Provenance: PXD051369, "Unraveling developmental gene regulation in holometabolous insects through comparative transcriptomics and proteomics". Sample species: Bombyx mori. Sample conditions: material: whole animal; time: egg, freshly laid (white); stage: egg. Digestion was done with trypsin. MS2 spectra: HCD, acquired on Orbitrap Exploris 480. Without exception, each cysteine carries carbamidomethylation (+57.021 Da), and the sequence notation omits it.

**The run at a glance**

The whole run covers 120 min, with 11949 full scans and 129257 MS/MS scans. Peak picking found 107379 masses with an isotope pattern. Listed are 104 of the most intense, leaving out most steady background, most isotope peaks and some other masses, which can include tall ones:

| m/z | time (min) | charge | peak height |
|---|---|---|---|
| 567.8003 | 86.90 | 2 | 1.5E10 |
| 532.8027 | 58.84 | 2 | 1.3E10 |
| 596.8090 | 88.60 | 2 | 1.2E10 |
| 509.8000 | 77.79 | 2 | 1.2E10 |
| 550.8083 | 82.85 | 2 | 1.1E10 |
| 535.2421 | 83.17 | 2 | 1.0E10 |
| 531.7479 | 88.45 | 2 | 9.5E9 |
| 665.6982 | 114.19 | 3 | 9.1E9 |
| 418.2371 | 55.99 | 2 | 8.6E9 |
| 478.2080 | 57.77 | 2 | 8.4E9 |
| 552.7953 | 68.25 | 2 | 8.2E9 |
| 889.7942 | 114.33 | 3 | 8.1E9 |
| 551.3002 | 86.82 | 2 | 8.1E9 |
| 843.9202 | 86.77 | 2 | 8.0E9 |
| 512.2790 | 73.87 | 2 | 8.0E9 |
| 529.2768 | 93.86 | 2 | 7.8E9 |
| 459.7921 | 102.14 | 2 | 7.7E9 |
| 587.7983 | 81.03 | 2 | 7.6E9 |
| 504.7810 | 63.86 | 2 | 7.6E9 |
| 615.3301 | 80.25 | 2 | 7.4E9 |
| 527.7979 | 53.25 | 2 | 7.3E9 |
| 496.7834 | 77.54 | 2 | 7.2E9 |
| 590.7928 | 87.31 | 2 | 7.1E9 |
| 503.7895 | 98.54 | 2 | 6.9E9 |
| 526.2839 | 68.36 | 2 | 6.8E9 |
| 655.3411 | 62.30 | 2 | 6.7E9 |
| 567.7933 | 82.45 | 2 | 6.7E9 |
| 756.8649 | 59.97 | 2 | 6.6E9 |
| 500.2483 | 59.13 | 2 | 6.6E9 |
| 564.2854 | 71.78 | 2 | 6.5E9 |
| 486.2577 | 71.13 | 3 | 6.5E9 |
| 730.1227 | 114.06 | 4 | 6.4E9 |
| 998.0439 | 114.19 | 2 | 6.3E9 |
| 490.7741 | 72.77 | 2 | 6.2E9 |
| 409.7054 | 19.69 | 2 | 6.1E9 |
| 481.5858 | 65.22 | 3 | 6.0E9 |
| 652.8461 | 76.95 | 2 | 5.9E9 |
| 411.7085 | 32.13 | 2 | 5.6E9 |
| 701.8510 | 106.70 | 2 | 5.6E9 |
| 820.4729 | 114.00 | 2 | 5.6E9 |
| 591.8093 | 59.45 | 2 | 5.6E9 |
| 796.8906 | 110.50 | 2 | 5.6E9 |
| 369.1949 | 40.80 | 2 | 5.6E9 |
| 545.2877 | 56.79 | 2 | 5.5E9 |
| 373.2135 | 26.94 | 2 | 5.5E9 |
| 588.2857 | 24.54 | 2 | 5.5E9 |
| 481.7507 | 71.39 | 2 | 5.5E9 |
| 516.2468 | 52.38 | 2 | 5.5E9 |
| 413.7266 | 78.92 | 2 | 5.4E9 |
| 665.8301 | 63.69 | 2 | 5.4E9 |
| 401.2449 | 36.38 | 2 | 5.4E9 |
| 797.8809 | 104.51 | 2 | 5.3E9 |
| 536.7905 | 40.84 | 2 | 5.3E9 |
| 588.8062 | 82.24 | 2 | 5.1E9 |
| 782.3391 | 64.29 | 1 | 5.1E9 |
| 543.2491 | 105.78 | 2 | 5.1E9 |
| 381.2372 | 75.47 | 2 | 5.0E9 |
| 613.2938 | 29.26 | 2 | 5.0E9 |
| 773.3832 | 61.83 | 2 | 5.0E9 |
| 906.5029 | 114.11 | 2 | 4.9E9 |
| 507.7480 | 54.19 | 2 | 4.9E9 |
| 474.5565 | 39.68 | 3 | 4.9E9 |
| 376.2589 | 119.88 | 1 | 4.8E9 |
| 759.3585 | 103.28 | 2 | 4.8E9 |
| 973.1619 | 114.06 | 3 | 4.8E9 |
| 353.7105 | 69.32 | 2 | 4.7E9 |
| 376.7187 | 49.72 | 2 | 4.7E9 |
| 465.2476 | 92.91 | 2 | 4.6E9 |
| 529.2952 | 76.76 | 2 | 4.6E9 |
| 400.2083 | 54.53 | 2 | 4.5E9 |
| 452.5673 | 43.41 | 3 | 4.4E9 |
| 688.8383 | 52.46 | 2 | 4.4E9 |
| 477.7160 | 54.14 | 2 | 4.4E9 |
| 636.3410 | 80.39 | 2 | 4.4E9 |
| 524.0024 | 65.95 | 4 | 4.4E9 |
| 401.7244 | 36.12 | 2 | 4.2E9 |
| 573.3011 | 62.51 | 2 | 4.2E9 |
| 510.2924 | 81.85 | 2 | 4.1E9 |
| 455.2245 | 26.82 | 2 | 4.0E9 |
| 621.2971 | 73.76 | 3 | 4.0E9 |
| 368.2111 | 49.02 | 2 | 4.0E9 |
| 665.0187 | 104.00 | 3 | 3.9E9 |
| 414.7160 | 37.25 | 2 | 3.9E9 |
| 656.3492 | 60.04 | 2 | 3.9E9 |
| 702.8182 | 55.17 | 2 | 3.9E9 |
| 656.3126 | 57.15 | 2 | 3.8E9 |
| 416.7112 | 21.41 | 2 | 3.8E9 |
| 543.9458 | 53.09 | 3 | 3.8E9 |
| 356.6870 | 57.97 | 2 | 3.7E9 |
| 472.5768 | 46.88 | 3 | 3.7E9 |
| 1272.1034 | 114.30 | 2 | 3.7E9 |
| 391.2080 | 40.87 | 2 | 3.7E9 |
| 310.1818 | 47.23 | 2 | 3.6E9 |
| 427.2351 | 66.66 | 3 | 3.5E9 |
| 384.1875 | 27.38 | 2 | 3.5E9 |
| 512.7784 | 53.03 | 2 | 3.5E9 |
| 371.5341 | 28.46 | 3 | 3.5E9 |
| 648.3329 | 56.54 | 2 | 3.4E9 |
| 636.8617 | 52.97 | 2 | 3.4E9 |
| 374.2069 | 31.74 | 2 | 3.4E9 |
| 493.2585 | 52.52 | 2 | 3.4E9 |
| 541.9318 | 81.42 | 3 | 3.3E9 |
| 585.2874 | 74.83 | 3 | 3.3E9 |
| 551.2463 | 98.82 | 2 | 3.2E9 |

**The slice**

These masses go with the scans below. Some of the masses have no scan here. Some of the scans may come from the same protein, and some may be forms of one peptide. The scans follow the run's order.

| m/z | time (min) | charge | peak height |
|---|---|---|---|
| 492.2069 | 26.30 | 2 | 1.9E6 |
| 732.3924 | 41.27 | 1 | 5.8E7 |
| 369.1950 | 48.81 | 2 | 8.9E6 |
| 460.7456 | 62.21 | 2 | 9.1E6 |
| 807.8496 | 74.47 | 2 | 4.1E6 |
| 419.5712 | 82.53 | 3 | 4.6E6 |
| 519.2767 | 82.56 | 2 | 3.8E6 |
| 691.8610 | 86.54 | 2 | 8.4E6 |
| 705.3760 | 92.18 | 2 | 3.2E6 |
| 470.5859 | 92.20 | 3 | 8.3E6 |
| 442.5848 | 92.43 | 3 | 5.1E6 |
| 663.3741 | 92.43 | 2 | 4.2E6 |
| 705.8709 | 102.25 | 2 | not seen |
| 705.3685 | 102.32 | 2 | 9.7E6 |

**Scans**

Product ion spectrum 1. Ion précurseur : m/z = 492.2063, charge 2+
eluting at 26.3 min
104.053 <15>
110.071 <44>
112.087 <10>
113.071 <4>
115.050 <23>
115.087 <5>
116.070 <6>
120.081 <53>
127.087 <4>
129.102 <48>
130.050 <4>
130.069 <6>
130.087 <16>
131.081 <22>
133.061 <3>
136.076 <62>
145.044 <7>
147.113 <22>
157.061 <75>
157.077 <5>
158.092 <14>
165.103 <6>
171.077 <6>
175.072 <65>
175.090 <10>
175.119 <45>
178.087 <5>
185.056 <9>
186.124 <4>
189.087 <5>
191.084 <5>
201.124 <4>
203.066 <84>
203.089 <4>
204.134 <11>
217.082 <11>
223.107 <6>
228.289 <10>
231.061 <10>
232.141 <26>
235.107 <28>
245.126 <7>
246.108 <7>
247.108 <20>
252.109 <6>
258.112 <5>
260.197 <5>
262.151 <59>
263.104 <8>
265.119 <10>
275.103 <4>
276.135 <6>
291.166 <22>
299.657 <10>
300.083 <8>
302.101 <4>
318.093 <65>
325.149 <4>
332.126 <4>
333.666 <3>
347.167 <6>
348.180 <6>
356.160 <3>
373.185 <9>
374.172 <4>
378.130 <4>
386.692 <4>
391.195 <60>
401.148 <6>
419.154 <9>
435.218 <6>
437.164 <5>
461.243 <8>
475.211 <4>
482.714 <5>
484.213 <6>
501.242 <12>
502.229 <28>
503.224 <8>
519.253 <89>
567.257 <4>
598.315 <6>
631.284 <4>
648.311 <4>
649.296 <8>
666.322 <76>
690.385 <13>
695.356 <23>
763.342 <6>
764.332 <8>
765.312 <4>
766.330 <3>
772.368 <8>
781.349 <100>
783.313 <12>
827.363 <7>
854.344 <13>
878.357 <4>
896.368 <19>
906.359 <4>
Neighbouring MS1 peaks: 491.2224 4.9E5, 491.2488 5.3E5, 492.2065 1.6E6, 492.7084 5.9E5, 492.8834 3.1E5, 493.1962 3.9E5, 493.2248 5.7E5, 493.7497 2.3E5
Ions assigned:
- 175.119: y1
- 262.151: y2
- 391.195: y3
- 519.253: y4
- 666.322: y5
- 333.666: y5^2
- 781.349: y6
- 896.368: y7
- 203.066: b2
- 318.093: b3
- 158.092: y1-17
- 245.126: y2-17
- 373.185: y3-18
- 374.172: y3-17
- 501.242: y4-18
- 502.229: y4-17
- 648.311: y5-18
- 649.296: y5-17
- 325.149: y5-17^2
- 763.342: y6-18
- 878.357: y7-18
- 185.056: b2-18
- 300.083: b3-18
- 175.072: a2
- 189.087: internal ES-28
- 217.082: internal ES
- 231.061: internal DD
- 235.107: internal DF-28
- 263.104: internal DF
- 276.135: internal FQ
- 378.130: internal DDF
- 112.087: imm. R-17
- 120.081: imm. F
Top hit: SDDFQESR, 99%

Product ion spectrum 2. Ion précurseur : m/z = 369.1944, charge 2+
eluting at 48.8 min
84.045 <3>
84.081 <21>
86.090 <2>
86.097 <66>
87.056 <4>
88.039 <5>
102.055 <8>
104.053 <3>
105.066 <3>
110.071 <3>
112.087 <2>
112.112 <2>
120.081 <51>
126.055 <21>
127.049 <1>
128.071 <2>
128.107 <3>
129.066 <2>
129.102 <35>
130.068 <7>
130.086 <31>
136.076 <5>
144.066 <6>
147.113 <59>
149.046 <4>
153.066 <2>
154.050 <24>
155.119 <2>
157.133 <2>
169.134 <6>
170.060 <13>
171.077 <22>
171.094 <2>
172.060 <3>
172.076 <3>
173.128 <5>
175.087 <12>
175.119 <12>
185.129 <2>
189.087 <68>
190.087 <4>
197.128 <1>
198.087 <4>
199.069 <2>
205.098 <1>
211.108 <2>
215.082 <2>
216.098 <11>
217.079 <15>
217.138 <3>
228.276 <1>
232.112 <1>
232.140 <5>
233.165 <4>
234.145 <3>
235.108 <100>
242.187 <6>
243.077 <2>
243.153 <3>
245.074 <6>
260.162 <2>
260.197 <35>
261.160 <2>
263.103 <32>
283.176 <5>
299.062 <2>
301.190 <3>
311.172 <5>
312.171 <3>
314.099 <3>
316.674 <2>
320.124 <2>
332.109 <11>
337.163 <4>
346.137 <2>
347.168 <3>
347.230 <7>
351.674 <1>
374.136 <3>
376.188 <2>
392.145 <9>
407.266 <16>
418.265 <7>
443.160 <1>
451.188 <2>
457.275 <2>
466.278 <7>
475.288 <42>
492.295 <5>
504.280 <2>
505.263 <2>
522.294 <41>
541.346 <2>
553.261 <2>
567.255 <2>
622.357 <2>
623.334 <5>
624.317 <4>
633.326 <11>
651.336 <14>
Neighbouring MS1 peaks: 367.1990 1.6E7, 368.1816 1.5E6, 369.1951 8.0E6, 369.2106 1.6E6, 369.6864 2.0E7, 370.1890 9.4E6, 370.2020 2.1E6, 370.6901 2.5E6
Ions assigned:
- 147.113: y1
- 260.197: y2
- 347.230: y3
- 418.265: y4
- 475.288: y5
- 622.357: y6
- 263.103: b2
- 320.124: b3
- 129.102: y1-18
- 130.086: y1-17
- 242.187: y2-18
- 457.275: y5-18
- 88.039: a1
- 235.108: a2
- 129.066: internal GA
- 198.087: internal GAS-18
- 205.098: internal FG
- 216.098: internal GAS
- 84.081: imm. K-17
- 86.097: imm. L/I
- 120.081: imm. F
Top hit: DFGASIK, 99%

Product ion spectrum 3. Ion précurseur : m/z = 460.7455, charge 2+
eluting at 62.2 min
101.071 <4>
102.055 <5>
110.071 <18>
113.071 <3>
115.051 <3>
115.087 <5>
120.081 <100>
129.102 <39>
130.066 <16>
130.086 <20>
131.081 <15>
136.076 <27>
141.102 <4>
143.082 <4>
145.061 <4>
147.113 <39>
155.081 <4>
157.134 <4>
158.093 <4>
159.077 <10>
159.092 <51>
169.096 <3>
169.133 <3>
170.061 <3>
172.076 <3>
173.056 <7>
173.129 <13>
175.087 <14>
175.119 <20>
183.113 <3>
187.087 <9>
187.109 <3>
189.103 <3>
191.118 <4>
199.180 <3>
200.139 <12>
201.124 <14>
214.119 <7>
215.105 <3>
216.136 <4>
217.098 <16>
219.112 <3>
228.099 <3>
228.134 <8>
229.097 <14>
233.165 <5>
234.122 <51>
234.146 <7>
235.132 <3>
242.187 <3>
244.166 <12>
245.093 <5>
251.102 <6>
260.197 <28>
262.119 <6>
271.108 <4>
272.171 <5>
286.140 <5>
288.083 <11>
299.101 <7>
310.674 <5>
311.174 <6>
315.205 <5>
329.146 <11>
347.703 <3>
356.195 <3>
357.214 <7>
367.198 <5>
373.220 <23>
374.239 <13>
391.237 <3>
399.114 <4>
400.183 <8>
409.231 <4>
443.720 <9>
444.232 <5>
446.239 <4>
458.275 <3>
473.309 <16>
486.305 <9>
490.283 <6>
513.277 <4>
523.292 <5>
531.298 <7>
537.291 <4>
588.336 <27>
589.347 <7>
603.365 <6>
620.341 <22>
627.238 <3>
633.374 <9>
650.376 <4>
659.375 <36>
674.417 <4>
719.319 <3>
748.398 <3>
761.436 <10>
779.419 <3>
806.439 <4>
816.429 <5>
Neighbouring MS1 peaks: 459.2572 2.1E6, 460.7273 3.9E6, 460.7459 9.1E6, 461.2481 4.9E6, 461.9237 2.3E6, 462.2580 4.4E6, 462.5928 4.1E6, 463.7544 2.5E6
Ions assigned:
- 147.113: y1
- 260.197: y2
- 374.239: y3
- 473.309: y4
- 588.336: y5
- 659.375: y6
- 806.439: y7
- 262.119: b2
- 129.102: y1-18
- 130.086: y1-17
- 242.187: y2-18
- 357.214: y3-17
- 245.093: b2-17
- 234.122: a2
- 286.140: internal ADV
- 329.146: internal DVN
- 400.183: internal ADVN
- 120.081: imm. F
Top hit: NFADVNLK, 99%

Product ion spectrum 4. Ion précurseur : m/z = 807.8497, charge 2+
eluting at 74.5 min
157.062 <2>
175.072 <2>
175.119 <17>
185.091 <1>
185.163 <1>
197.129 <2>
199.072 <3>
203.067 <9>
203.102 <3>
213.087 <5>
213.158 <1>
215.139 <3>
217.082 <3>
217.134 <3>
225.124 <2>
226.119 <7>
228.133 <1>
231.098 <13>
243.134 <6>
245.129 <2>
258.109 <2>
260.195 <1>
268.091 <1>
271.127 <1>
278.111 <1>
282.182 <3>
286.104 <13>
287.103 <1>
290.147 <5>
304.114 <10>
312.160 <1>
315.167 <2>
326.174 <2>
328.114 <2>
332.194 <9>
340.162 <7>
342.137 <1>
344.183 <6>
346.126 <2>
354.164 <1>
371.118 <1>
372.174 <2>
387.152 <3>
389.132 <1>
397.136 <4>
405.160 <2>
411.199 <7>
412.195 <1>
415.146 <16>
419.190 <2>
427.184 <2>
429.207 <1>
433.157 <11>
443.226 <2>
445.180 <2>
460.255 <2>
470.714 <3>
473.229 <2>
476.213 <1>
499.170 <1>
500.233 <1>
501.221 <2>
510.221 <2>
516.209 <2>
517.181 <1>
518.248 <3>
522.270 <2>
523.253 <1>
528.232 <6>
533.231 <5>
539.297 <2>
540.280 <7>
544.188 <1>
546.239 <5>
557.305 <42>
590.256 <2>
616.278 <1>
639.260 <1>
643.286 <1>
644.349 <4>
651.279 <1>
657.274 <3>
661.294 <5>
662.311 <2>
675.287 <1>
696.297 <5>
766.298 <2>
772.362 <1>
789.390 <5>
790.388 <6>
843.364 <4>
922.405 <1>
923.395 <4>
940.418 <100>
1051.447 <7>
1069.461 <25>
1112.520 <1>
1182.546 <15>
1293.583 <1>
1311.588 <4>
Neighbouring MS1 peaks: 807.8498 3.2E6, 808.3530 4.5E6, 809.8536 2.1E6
Ions assigned:
- 175.119: y1
- 290.147: y2
- 419.190: y3
- 533.231: y4
- 696.297: y5
- 843.364: y6
- 940.418: y7
- 470.714: y7^2
- 1069.461: y8
- 1182.546: y9
- 1311.588: y10
- 203.067: b2
- 304.114: b3
- 433.157: b4
- 546.239: b5
- 675.287: b6
- 516.209: y4-17
- 922.405: y7-18
- 923.395: y7-17
- 1051.447: y8-18
- 1293.583: y10-18
- 286.104: b3-18
- 415.146: b4-18
- 528.232: b5-18
- 657.274: b6-18
- 175.072: a2
- 405.160: a4
- 518.248: a5
- 199.072: internal DT-18
- 203.102: internal TE-28
- 213.087: internal TE-18
- 215.139: internal EL-28
- 217.082: internal DT
- 217.134: internal PF-28
- 225.124: internal EL-18
- 231.098: internal TE
- 243.134: internal EL
- 245.129: internal PF
- 326.174: internal TEL-18
- 328.114: internal DTE-18
- 344.183: internal TEL
- 346.126: internal DTE
- 354.164: internal ELE-18
- 372.174: internal ELE
- 651.279: internal PFYNE
Top hit: SDTELEPFYNEDR, 99%

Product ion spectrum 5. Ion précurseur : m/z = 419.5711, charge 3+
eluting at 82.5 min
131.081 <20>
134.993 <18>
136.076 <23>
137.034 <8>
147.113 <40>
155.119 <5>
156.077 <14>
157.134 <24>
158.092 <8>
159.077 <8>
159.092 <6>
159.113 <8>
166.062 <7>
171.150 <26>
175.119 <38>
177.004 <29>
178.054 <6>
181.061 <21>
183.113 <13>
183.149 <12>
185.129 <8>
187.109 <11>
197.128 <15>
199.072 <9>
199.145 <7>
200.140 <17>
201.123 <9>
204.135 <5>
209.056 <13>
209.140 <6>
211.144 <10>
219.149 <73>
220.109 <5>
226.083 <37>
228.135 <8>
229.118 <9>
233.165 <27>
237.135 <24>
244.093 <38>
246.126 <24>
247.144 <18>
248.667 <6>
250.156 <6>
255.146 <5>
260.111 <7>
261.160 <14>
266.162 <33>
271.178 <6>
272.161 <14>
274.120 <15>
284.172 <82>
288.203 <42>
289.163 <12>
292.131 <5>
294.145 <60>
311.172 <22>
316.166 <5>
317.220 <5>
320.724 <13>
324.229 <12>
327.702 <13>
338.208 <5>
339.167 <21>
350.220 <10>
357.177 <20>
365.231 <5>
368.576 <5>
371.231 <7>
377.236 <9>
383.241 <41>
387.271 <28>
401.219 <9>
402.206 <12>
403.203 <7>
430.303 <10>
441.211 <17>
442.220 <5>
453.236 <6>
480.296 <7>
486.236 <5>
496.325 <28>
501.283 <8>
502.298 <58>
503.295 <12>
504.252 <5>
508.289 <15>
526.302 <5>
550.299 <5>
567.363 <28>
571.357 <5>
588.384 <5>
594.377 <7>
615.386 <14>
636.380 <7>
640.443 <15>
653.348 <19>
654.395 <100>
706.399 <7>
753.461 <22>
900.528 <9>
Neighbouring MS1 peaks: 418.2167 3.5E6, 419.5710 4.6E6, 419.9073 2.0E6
Ions assigned:
- 147.113: y1
- 284.172: y2
- 383.241: y3
- 496.325: y4
- 248.667: y4^2
- 567.363: y5
- 654.395: y6
- 327.702: y6^2
- 753.461: y7
- 377.236: y7^2
- 900.528: y8
- 244.093: b2
- 357.177: b3
- 266.162: y2-18
- 365.231: y3-18
- 636.380: y6-18
- 226.083: b2-18
- 339.167: b3-18
- 486.236: b4-18
- 272.161: internal SAI
- 350.220: internal IVH
- 371.231: internal VSAI
Top hit: ENIFVSAIVHK, 99%

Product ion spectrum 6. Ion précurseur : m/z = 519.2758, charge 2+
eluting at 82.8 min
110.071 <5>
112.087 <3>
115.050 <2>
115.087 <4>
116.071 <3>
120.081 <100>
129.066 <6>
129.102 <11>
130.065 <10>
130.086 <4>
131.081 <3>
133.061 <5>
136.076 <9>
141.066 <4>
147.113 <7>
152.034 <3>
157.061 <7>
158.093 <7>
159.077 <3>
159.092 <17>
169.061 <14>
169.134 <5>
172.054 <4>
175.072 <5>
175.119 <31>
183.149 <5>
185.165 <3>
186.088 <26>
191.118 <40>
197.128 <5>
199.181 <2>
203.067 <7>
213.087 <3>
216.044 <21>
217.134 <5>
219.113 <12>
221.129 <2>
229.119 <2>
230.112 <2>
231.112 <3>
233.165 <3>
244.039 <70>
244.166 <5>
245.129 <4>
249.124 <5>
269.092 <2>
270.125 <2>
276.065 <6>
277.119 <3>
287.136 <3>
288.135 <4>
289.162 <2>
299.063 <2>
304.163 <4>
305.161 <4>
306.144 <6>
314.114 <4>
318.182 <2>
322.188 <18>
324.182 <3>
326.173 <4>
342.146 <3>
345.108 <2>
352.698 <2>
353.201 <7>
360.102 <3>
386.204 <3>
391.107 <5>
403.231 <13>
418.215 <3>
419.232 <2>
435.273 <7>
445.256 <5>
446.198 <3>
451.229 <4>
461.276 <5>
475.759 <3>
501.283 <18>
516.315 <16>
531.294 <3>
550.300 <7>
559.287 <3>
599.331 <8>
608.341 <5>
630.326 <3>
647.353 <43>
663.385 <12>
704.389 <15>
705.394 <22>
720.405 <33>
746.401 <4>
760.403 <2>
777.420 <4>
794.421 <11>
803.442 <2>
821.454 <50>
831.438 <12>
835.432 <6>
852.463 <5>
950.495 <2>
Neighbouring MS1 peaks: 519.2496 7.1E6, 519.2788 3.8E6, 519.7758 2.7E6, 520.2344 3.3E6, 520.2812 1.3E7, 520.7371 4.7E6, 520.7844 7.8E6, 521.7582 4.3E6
Ions assigned:
- 147.113: y1
- 461.276: y4
- 608.341: y5
- 705.394: y6
- 353.201: y6^2
- 852.463: y7
- 186.088: b2
- 129.102: y1-18
- 130.086: y1-17
- 835.432: y7-17
- 169.061: b2-17
- 158.093: a2
- 305.161: a3
- 559.287: internal PFSNL
- 120.081: imm. F
Top hit: GQFPFSNLK, 99%

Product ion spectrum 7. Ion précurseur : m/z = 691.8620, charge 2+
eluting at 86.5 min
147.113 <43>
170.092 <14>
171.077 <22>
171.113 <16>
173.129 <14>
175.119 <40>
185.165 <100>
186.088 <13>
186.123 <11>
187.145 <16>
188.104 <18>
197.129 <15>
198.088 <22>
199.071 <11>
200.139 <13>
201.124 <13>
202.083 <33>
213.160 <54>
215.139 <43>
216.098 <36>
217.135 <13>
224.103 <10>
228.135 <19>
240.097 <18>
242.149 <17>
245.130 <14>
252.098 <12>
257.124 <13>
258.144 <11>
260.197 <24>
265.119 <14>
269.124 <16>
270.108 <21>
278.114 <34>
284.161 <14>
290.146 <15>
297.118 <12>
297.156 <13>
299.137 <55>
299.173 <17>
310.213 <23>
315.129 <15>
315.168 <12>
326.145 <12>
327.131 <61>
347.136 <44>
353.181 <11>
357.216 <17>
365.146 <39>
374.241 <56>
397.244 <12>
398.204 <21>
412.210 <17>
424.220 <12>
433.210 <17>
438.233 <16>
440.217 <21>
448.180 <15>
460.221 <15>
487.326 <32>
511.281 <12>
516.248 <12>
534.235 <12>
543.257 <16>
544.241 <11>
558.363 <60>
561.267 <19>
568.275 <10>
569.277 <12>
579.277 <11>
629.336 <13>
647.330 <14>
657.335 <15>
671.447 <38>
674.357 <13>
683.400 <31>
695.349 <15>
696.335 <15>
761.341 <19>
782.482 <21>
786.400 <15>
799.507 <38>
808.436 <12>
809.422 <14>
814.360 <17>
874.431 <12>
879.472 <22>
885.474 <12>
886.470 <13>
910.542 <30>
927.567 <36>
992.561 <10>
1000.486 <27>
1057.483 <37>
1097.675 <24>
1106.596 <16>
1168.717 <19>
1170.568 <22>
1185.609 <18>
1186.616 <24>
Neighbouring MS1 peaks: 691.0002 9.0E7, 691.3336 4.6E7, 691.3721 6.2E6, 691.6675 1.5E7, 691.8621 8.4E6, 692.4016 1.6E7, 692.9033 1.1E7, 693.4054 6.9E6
Ions assigned:
- 147.113: y1
- 438.233: y3
- 569.277: y4
- 814.360: y6
- 1057.483: y9
- 1170.568: y10
- 213.160: b2
- 258.144: y2-17
- 185.165: a2
Top hit: LVIGSVNMMYQK, 99%

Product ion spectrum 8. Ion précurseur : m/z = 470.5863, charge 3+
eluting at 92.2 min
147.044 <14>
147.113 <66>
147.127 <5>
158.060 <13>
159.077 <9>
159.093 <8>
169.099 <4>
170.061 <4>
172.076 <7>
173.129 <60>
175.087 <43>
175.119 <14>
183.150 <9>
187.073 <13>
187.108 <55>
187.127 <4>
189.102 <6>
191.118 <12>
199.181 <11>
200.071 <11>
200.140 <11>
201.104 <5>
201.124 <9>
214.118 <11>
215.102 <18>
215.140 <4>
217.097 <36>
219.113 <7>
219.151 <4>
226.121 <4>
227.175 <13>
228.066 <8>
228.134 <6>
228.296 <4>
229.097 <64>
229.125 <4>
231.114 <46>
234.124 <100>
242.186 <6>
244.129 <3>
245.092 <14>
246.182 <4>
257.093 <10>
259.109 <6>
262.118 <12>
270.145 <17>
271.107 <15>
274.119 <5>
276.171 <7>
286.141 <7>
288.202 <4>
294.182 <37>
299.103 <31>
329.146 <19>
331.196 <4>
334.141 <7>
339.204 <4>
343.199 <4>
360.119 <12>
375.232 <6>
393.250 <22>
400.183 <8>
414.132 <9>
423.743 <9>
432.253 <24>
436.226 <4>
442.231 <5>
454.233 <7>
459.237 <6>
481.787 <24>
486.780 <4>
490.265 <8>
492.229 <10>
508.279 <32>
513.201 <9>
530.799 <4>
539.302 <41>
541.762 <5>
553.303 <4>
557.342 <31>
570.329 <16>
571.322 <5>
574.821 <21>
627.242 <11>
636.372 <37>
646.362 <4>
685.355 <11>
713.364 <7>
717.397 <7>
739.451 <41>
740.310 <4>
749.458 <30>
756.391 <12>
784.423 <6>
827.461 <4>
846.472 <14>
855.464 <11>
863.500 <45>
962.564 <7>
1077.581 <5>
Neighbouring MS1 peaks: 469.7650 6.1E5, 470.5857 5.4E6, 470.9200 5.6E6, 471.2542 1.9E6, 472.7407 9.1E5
Relative to scan 3, the neutral mass is about 489.26 Da heavier. Shared peaks include scan 3's b2 and y1. Shifted by that mass: that scan's y2 to 749.458 (y6 here), y3 to 863.500 (y7 here), y4 to 962.564 (y8 here).
Ions assigned:
- 147.113: y1
- 294.182: y2
- 393.250: y3
- 508.279: y4
- 636.372: y5
- 749.458: y6
- 375.232: y6^2
- 863.500: y7
- 432.253: y7^2
- 962.564: y8
- 481.787: y8^2
- 539.302: y9^2
- 574.821: y10^2
- 262.118: b2
- 276.171: y2-18
- 490.265: y4-18
- 846.472: y7-17
- 423.743: y7-17^2
- 245.092: b2-17
- 234.124: a2
- 286.141: internal ADV
- 329.146: internal DVN
- 334.141: internal FAD
- 343.199: internal KDV
- 400.183: internal ADVN
- 442.231: internal DVNL
Top hit: NFADVNLKDVFK, 99%

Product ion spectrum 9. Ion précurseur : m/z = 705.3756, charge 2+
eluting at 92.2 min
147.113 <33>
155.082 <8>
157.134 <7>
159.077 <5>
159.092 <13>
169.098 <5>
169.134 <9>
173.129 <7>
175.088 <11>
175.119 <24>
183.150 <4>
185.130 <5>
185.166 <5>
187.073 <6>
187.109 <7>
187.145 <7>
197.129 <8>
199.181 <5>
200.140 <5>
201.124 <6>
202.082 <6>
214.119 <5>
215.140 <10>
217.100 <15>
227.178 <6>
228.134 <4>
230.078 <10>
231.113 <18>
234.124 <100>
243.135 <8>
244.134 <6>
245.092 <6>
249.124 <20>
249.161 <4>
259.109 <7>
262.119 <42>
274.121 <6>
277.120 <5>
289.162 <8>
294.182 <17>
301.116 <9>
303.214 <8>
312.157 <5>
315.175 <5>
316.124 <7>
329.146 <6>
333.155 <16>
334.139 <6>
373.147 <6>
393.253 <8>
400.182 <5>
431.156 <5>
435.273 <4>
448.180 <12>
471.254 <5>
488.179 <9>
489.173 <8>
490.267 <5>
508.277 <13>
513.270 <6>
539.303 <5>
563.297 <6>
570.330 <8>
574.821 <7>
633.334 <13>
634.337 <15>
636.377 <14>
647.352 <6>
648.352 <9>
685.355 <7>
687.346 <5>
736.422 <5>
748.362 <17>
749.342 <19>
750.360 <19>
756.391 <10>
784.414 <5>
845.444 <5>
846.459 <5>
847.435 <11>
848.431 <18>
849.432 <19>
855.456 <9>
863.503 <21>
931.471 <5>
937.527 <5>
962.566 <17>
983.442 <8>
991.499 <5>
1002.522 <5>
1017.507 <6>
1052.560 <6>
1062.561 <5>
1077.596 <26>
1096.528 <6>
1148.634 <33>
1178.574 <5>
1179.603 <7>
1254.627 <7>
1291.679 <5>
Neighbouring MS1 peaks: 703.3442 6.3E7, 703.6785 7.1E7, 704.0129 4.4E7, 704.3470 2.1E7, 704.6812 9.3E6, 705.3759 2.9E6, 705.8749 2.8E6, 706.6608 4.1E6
Same neutral mass as scan 8, at another charge and at about the same time. The peaks in common include that scan's y2, y3, y4, y5, y7, y8, y9^2 and y10^2.
Ions assigned:
- 147.113: y1
- 294.182: y2
- 393.253: y3
- 508.277: y4
- 636.377: y5
- 863.503: y7
- 962.566: y8
- 1077.596: y9
- 539.303: y9^2
- 1148.634: y10
- 574.821: y10^2
- 648.352: y11^2
- 262.119: b2
- 333.155: b3
- 448.180: b4
- 1017.507: b9
- 490.267: y4-18
- 245.092: b2-17
- 316.124: b3-17
- 431.156: b4-17
- 234.124: a2
- 329.146: internal DVN
- 334.139: internal FAD
- 400.182: internal ADVN
- 471.254: internal NLKD
Top hit: NFADVNLKDVFK, 99%

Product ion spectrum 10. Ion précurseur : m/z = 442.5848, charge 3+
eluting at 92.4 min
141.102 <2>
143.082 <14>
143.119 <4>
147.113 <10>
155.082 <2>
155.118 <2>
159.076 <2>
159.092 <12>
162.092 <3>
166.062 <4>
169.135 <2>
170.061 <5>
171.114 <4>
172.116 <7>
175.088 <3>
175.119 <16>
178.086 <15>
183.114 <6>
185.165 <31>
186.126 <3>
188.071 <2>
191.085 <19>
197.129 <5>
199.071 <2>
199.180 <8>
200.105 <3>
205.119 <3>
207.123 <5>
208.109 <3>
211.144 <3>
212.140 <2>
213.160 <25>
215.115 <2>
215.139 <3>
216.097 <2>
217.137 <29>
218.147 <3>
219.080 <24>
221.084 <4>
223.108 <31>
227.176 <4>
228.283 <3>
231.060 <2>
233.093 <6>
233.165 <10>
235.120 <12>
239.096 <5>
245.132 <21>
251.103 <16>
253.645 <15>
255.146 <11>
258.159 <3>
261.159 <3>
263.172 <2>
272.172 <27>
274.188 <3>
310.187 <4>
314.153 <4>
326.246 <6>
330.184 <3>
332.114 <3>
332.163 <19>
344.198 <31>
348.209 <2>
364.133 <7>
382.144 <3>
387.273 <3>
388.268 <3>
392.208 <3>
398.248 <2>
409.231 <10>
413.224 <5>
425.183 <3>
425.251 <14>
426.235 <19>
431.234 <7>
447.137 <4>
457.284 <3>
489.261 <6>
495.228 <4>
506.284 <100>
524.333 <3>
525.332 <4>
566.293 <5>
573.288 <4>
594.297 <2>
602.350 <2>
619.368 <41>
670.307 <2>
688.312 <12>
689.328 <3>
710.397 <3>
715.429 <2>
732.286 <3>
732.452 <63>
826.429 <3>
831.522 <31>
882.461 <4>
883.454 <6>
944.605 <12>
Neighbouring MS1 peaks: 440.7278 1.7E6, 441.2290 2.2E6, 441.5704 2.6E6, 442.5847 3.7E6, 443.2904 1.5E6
Ions assigned:
- 175.119: y1
- 272.172: y2
- 409.231: y3
- 205.119: y3^2
- 506.284: y4
- 253.645: y4^2
- 619.368: y5
- 310.187: y5^2
- 732.452: y6
- 831.522: y7
- 944.605: y8
- 251.103: b2
- 382.144: b3
- 495.228: b4
- 594.297: b5
- 255.146: y2-17
- 392.208: y3-17
- 489.261: y4-17
- 245.132: y4-17^2
- 715.429: y6-17
- 233.093: b2-18
- 364.133: b3-18
- 223.108: a2
- 185.165: internal LV-28
- 191.085: internal SM-28
- 199.180: internal IL-28
- 207.123: internal PH-28
- 211.144: internal LP
- 213.160: internal LV
- 219.080: internal SM
- 227.176: internal IL
- 235.120: internal PH
- 314.153: internal SML-18
- 326.246: internal LVI
- 332.163: internal SML
- 344.198: internal MLV
- 431.234: internal SMLV
- 457.284: internal MLVI
Top hit: YSMLVILPHPR, 99%

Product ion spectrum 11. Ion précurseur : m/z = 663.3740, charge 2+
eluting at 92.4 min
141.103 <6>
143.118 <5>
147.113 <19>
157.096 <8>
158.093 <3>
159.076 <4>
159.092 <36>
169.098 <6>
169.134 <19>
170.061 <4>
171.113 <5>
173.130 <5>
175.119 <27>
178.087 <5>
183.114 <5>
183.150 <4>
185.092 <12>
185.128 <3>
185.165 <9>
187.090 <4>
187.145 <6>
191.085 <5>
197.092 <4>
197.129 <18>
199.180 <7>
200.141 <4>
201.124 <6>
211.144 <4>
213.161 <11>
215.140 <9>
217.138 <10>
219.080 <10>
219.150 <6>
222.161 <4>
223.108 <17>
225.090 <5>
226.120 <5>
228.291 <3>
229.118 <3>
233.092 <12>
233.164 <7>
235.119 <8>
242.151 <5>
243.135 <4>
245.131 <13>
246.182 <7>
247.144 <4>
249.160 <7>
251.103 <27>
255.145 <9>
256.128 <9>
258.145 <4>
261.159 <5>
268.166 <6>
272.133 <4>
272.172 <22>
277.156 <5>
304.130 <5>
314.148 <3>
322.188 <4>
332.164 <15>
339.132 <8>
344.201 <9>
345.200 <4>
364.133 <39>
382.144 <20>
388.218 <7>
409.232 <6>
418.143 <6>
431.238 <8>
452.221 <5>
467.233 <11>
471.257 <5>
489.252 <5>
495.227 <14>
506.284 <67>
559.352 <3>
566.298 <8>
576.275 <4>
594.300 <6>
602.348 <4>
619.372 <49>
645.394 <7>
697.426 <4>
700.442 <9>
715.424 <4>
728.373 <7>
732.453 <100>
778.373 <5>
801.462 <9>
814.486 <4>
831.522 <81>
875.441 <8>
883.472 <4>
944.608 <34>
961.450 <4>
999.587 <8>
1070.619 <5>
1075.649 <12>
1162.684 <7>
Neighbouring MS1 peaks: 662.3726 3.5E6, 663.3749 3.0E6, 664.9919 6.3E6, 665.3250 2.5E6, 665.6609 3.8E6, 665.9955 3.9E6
The same neutral mass as scan 10, in a different charge state and at about the same time. Shared peaks include scan 10's y1, y2, y3, y4, y5, y6, y7 and y8.
Ions assigned:
- 175.119: y1
- 272.172: y2
- 409.232: y3
- 506.284: y4
- 619.372: y5
- 732.453: y6
- 831.522: y7
- 944.608: y8
- 1075.649: y9
- 1162.684: y10
- 251.103: b2
- 382.144: b3
- 495.227: b4
- 594.300: b5
- 158.093: y1-17
- 255.145: y2-17
- 489.252: y4-17
- 602.348: y5-17
- 715.424: y6-17
- 233.092: b2-18
- 364.133: b3-18
- 223.108: a2
- 467.233: a4
- 566.298: a5
- 183.150: internal LP-28
- 185.165: internal LV-28
- 191.085: internal SM-28
- 211.144: internal LP
- 213.161: internal LV
- 217.138: internal ML-28
- 219.080: internal SM
- 235.119: internal PH
- 245.131: internal ML
- 332.164: internal SML
- 344.201: internal MLV
Top hit: YSMLVILPHPR, 99%

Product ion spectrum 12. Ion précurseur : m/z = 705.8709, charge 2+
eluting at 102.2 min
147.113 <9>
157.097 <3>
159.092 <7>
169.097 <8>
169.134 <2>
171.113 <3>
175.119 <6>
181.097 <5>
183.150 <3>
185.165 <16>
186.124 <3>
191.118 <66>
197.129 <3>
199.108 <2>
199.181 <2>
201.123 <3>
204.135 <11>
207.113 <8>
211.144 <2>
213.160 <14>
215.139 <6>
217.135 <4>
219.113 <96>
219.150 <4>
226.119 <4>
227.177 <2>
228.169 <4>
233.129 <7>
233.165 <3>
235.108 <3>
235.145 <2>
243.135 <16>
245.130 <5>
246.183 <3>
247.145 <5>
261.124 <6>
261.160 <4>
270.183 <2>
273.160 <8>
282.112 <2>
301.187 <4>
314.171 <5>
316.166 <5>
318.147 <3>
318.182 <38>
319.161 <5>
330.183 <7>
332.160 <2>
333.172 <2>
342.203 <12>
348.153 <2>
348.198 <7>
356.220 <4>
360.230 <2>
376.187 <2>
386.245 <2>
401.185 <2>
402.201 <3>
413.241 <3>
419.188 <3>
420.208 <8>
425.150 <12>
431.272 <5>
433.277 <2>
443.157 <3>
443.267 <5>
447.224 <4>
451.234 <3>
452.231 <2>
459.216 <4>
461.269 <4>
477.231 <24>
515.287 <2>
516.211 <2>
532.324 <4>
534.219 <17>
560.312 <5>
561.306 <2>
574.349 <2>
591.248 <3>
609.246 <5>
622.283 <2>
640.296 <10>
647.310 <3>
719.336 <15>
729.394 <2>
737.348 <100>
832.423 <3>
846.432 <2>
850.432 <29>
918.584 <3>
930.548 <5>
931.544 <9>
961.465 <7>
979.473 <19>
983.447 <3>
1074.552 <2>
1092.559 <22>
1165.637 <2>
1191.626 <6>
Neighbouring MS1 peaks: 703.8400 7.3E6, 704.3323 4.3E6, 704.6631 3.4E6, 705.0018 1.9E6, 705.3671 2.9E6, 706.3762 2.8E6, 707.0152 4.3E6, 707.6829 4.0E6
Ions assigned:
- 147.113: y1
- 204.135: y2
- 319.161: y3
- 420.208: y4
- 477.231: y5
- 640.296: y6
- 737.348: y7
- 850.432: y8
- 979.473: y9
- 1092.559: y10
- 1191.626: y11
- 219.113: b2
- 318.182: b3
- 560.312: b5
- 186.124: y2-18
- 402.201: y4-18
- 459.216: y5-18
- 622.283: y6-18
- 719.336: y7-18
- 832.423: y8-18
- 961.465: y9-18
- 1074.552: y10-18
- 191.118: a2
- 183.150: internal LP-28
- 185.165: internal VL-28
- 211.144: internal LP
- 213.160: internal VL
- 215.139: internal LE-28
- 219.150: internal FV-28
- 233.129: internal PY-28
- 243.135: internal LE
- 247.145: internal FV
- 261.124: internal PY
- 318.147: internal PYG
- 342.203: internal VLE
- 356.220: internal LEL
- 360.230: internal FVL
- 534.219: internal PYGTD
Top hit: AFVLELPYGTDGK at M+1, 99%

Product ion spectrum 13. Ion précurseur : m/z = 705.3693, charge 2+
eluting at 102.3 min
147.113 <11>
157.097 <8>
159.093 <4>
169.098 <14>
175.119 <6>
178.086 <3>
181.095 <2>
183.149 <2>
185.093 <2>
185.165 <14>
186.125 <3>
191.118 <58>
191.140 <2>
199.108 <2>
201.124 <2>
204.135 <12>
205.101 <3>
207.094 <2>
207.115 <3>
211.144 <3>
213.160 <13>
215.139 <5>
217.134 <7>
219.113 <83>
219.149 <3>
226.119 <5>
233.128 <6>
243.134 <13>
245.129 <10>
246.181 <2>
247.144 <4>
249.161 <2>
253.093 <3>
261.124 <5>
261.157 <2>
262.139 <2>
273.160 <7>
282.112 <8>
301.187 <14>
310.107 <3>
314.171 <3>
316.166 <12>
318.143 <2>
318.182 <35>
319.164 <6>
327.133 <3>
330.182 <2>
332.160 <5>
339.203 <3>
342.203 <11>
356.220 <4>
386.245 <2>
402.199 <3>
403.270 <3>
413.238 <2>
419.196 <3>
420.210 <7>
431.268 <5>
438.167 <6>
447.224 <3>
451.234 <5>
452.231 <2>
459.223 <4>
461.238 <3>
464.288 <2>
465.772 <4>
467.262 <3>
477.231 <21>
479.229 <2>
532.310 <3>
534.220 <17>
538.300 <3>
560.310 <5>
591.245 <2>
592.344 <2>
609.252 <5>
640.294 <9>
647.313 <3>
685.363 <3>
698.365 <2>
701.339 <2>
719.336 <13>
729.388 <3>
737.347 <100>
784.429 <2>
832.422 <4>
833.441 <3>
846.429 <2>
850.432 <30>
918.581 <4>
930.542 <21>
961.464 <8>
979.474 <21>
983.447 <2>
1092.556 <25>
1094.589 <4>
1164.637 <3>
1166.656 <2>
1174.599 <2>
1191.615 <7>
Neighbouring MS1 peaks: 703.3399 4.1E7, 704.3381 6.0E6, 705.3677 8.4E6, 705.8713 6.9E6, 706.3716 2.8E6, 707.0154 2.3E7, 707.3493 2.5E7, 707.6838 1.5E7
Ions assigned:
- 147.113: y1
- 204.135: y2
- 319.164: y3
- 420.210: y4
- 477.231: y5
- 640.294: y6
- 737.347: y7
- 850.432: y8
- 979.474: y9
- 1092.556: y10
- 219.113: b2
- 318.182: b3
- 431.268: b4
- 560.310: b5
- 186.125: y2-18
- 402.199: y4-18
- 459.223: y5-18
- 719.336: y7-18
- 832.422: y8-18
- 961.464: y9-18
- 1174.599: y11-17
- 191.118: a2
- 403.270: a4
- 532.310: a5
- 183.149: internal LP-28
- 185.165: internal VL-28
- 211.144: internal LP
- 213.160: internal VL
- 215.139: internal LE-28
- 219.149: internal FV-28
- 233.128: internal PY-28
- 243.134: internal LE
- 247.144: internal FV
- 261.124: internal PY
- 318.143: internal PYG
- 342.203: internal VLE
- 356.220: internal LEL
- 419.196: internal PYGT
- 534.220: internal PYGTD
- 591.245: internal PYGTDG
Top hit: AFVLELPYGTDGK, 99%

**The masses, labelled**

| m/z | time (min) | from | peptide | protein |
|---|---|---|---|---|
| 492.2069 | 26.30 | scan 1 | SDDFQESR | Serpin-5 (Q6Q2D5) |
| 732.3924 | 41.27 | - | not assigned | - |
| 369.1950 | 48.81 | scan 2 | DFGASIK | Serpin-5 (Q6Q2D5) |
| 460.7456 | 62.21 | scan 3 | NFADVNLK | Serpin-5 (Q6Q2D5) |
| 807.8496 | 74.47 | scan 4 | SDTELEPFYNEDR | Serpin-5 (Q6Q2D5) |
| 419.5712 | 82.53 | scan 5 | ENIFVSAIVHK | Serpin-5 (Q6Q2D5) |
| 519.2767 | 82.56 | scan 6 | GQFPFSNLK | Serpin-5 (Q6Q2D5) |
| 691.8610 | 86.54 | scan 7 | LVIGSVNMMYQK | Serpin-5 (Q6Q2D5) |
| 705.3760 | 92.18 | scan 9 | NFADVNLKDVFK | Serpin-5 (Q6Q2D5) |
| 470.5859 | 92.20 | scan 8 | NFADVNLKDVFK | Serpin-5 (Q6Q2D5) |
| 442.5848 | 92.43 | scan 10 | YSMLVILPHPR | Serpin-5 (Q6Q2D5) |
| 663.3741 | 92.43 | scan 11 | YSMLVILPHPR | Serpin-5 (Q6Q2D5) |
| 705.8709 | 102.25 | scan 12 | AFVLELPYGTDGK at M+1 | Serpin-5 (Q6Q2D5) |
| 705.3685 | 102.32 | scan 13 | AFVLELPYGTDGK | Serpin-5 (Q6Q2D5) |

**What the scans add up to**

- Scans 1, 2, 3, 4, 5, 6, 7, 8, 9, 10, 11, 12 and 13: 10 peptides of Serpin-5 (692688, Q6Q2D5). These scans cover residues 128-134, 164-171, 191-224, 228-251, 260-271 and 326-336 of its 395 residues.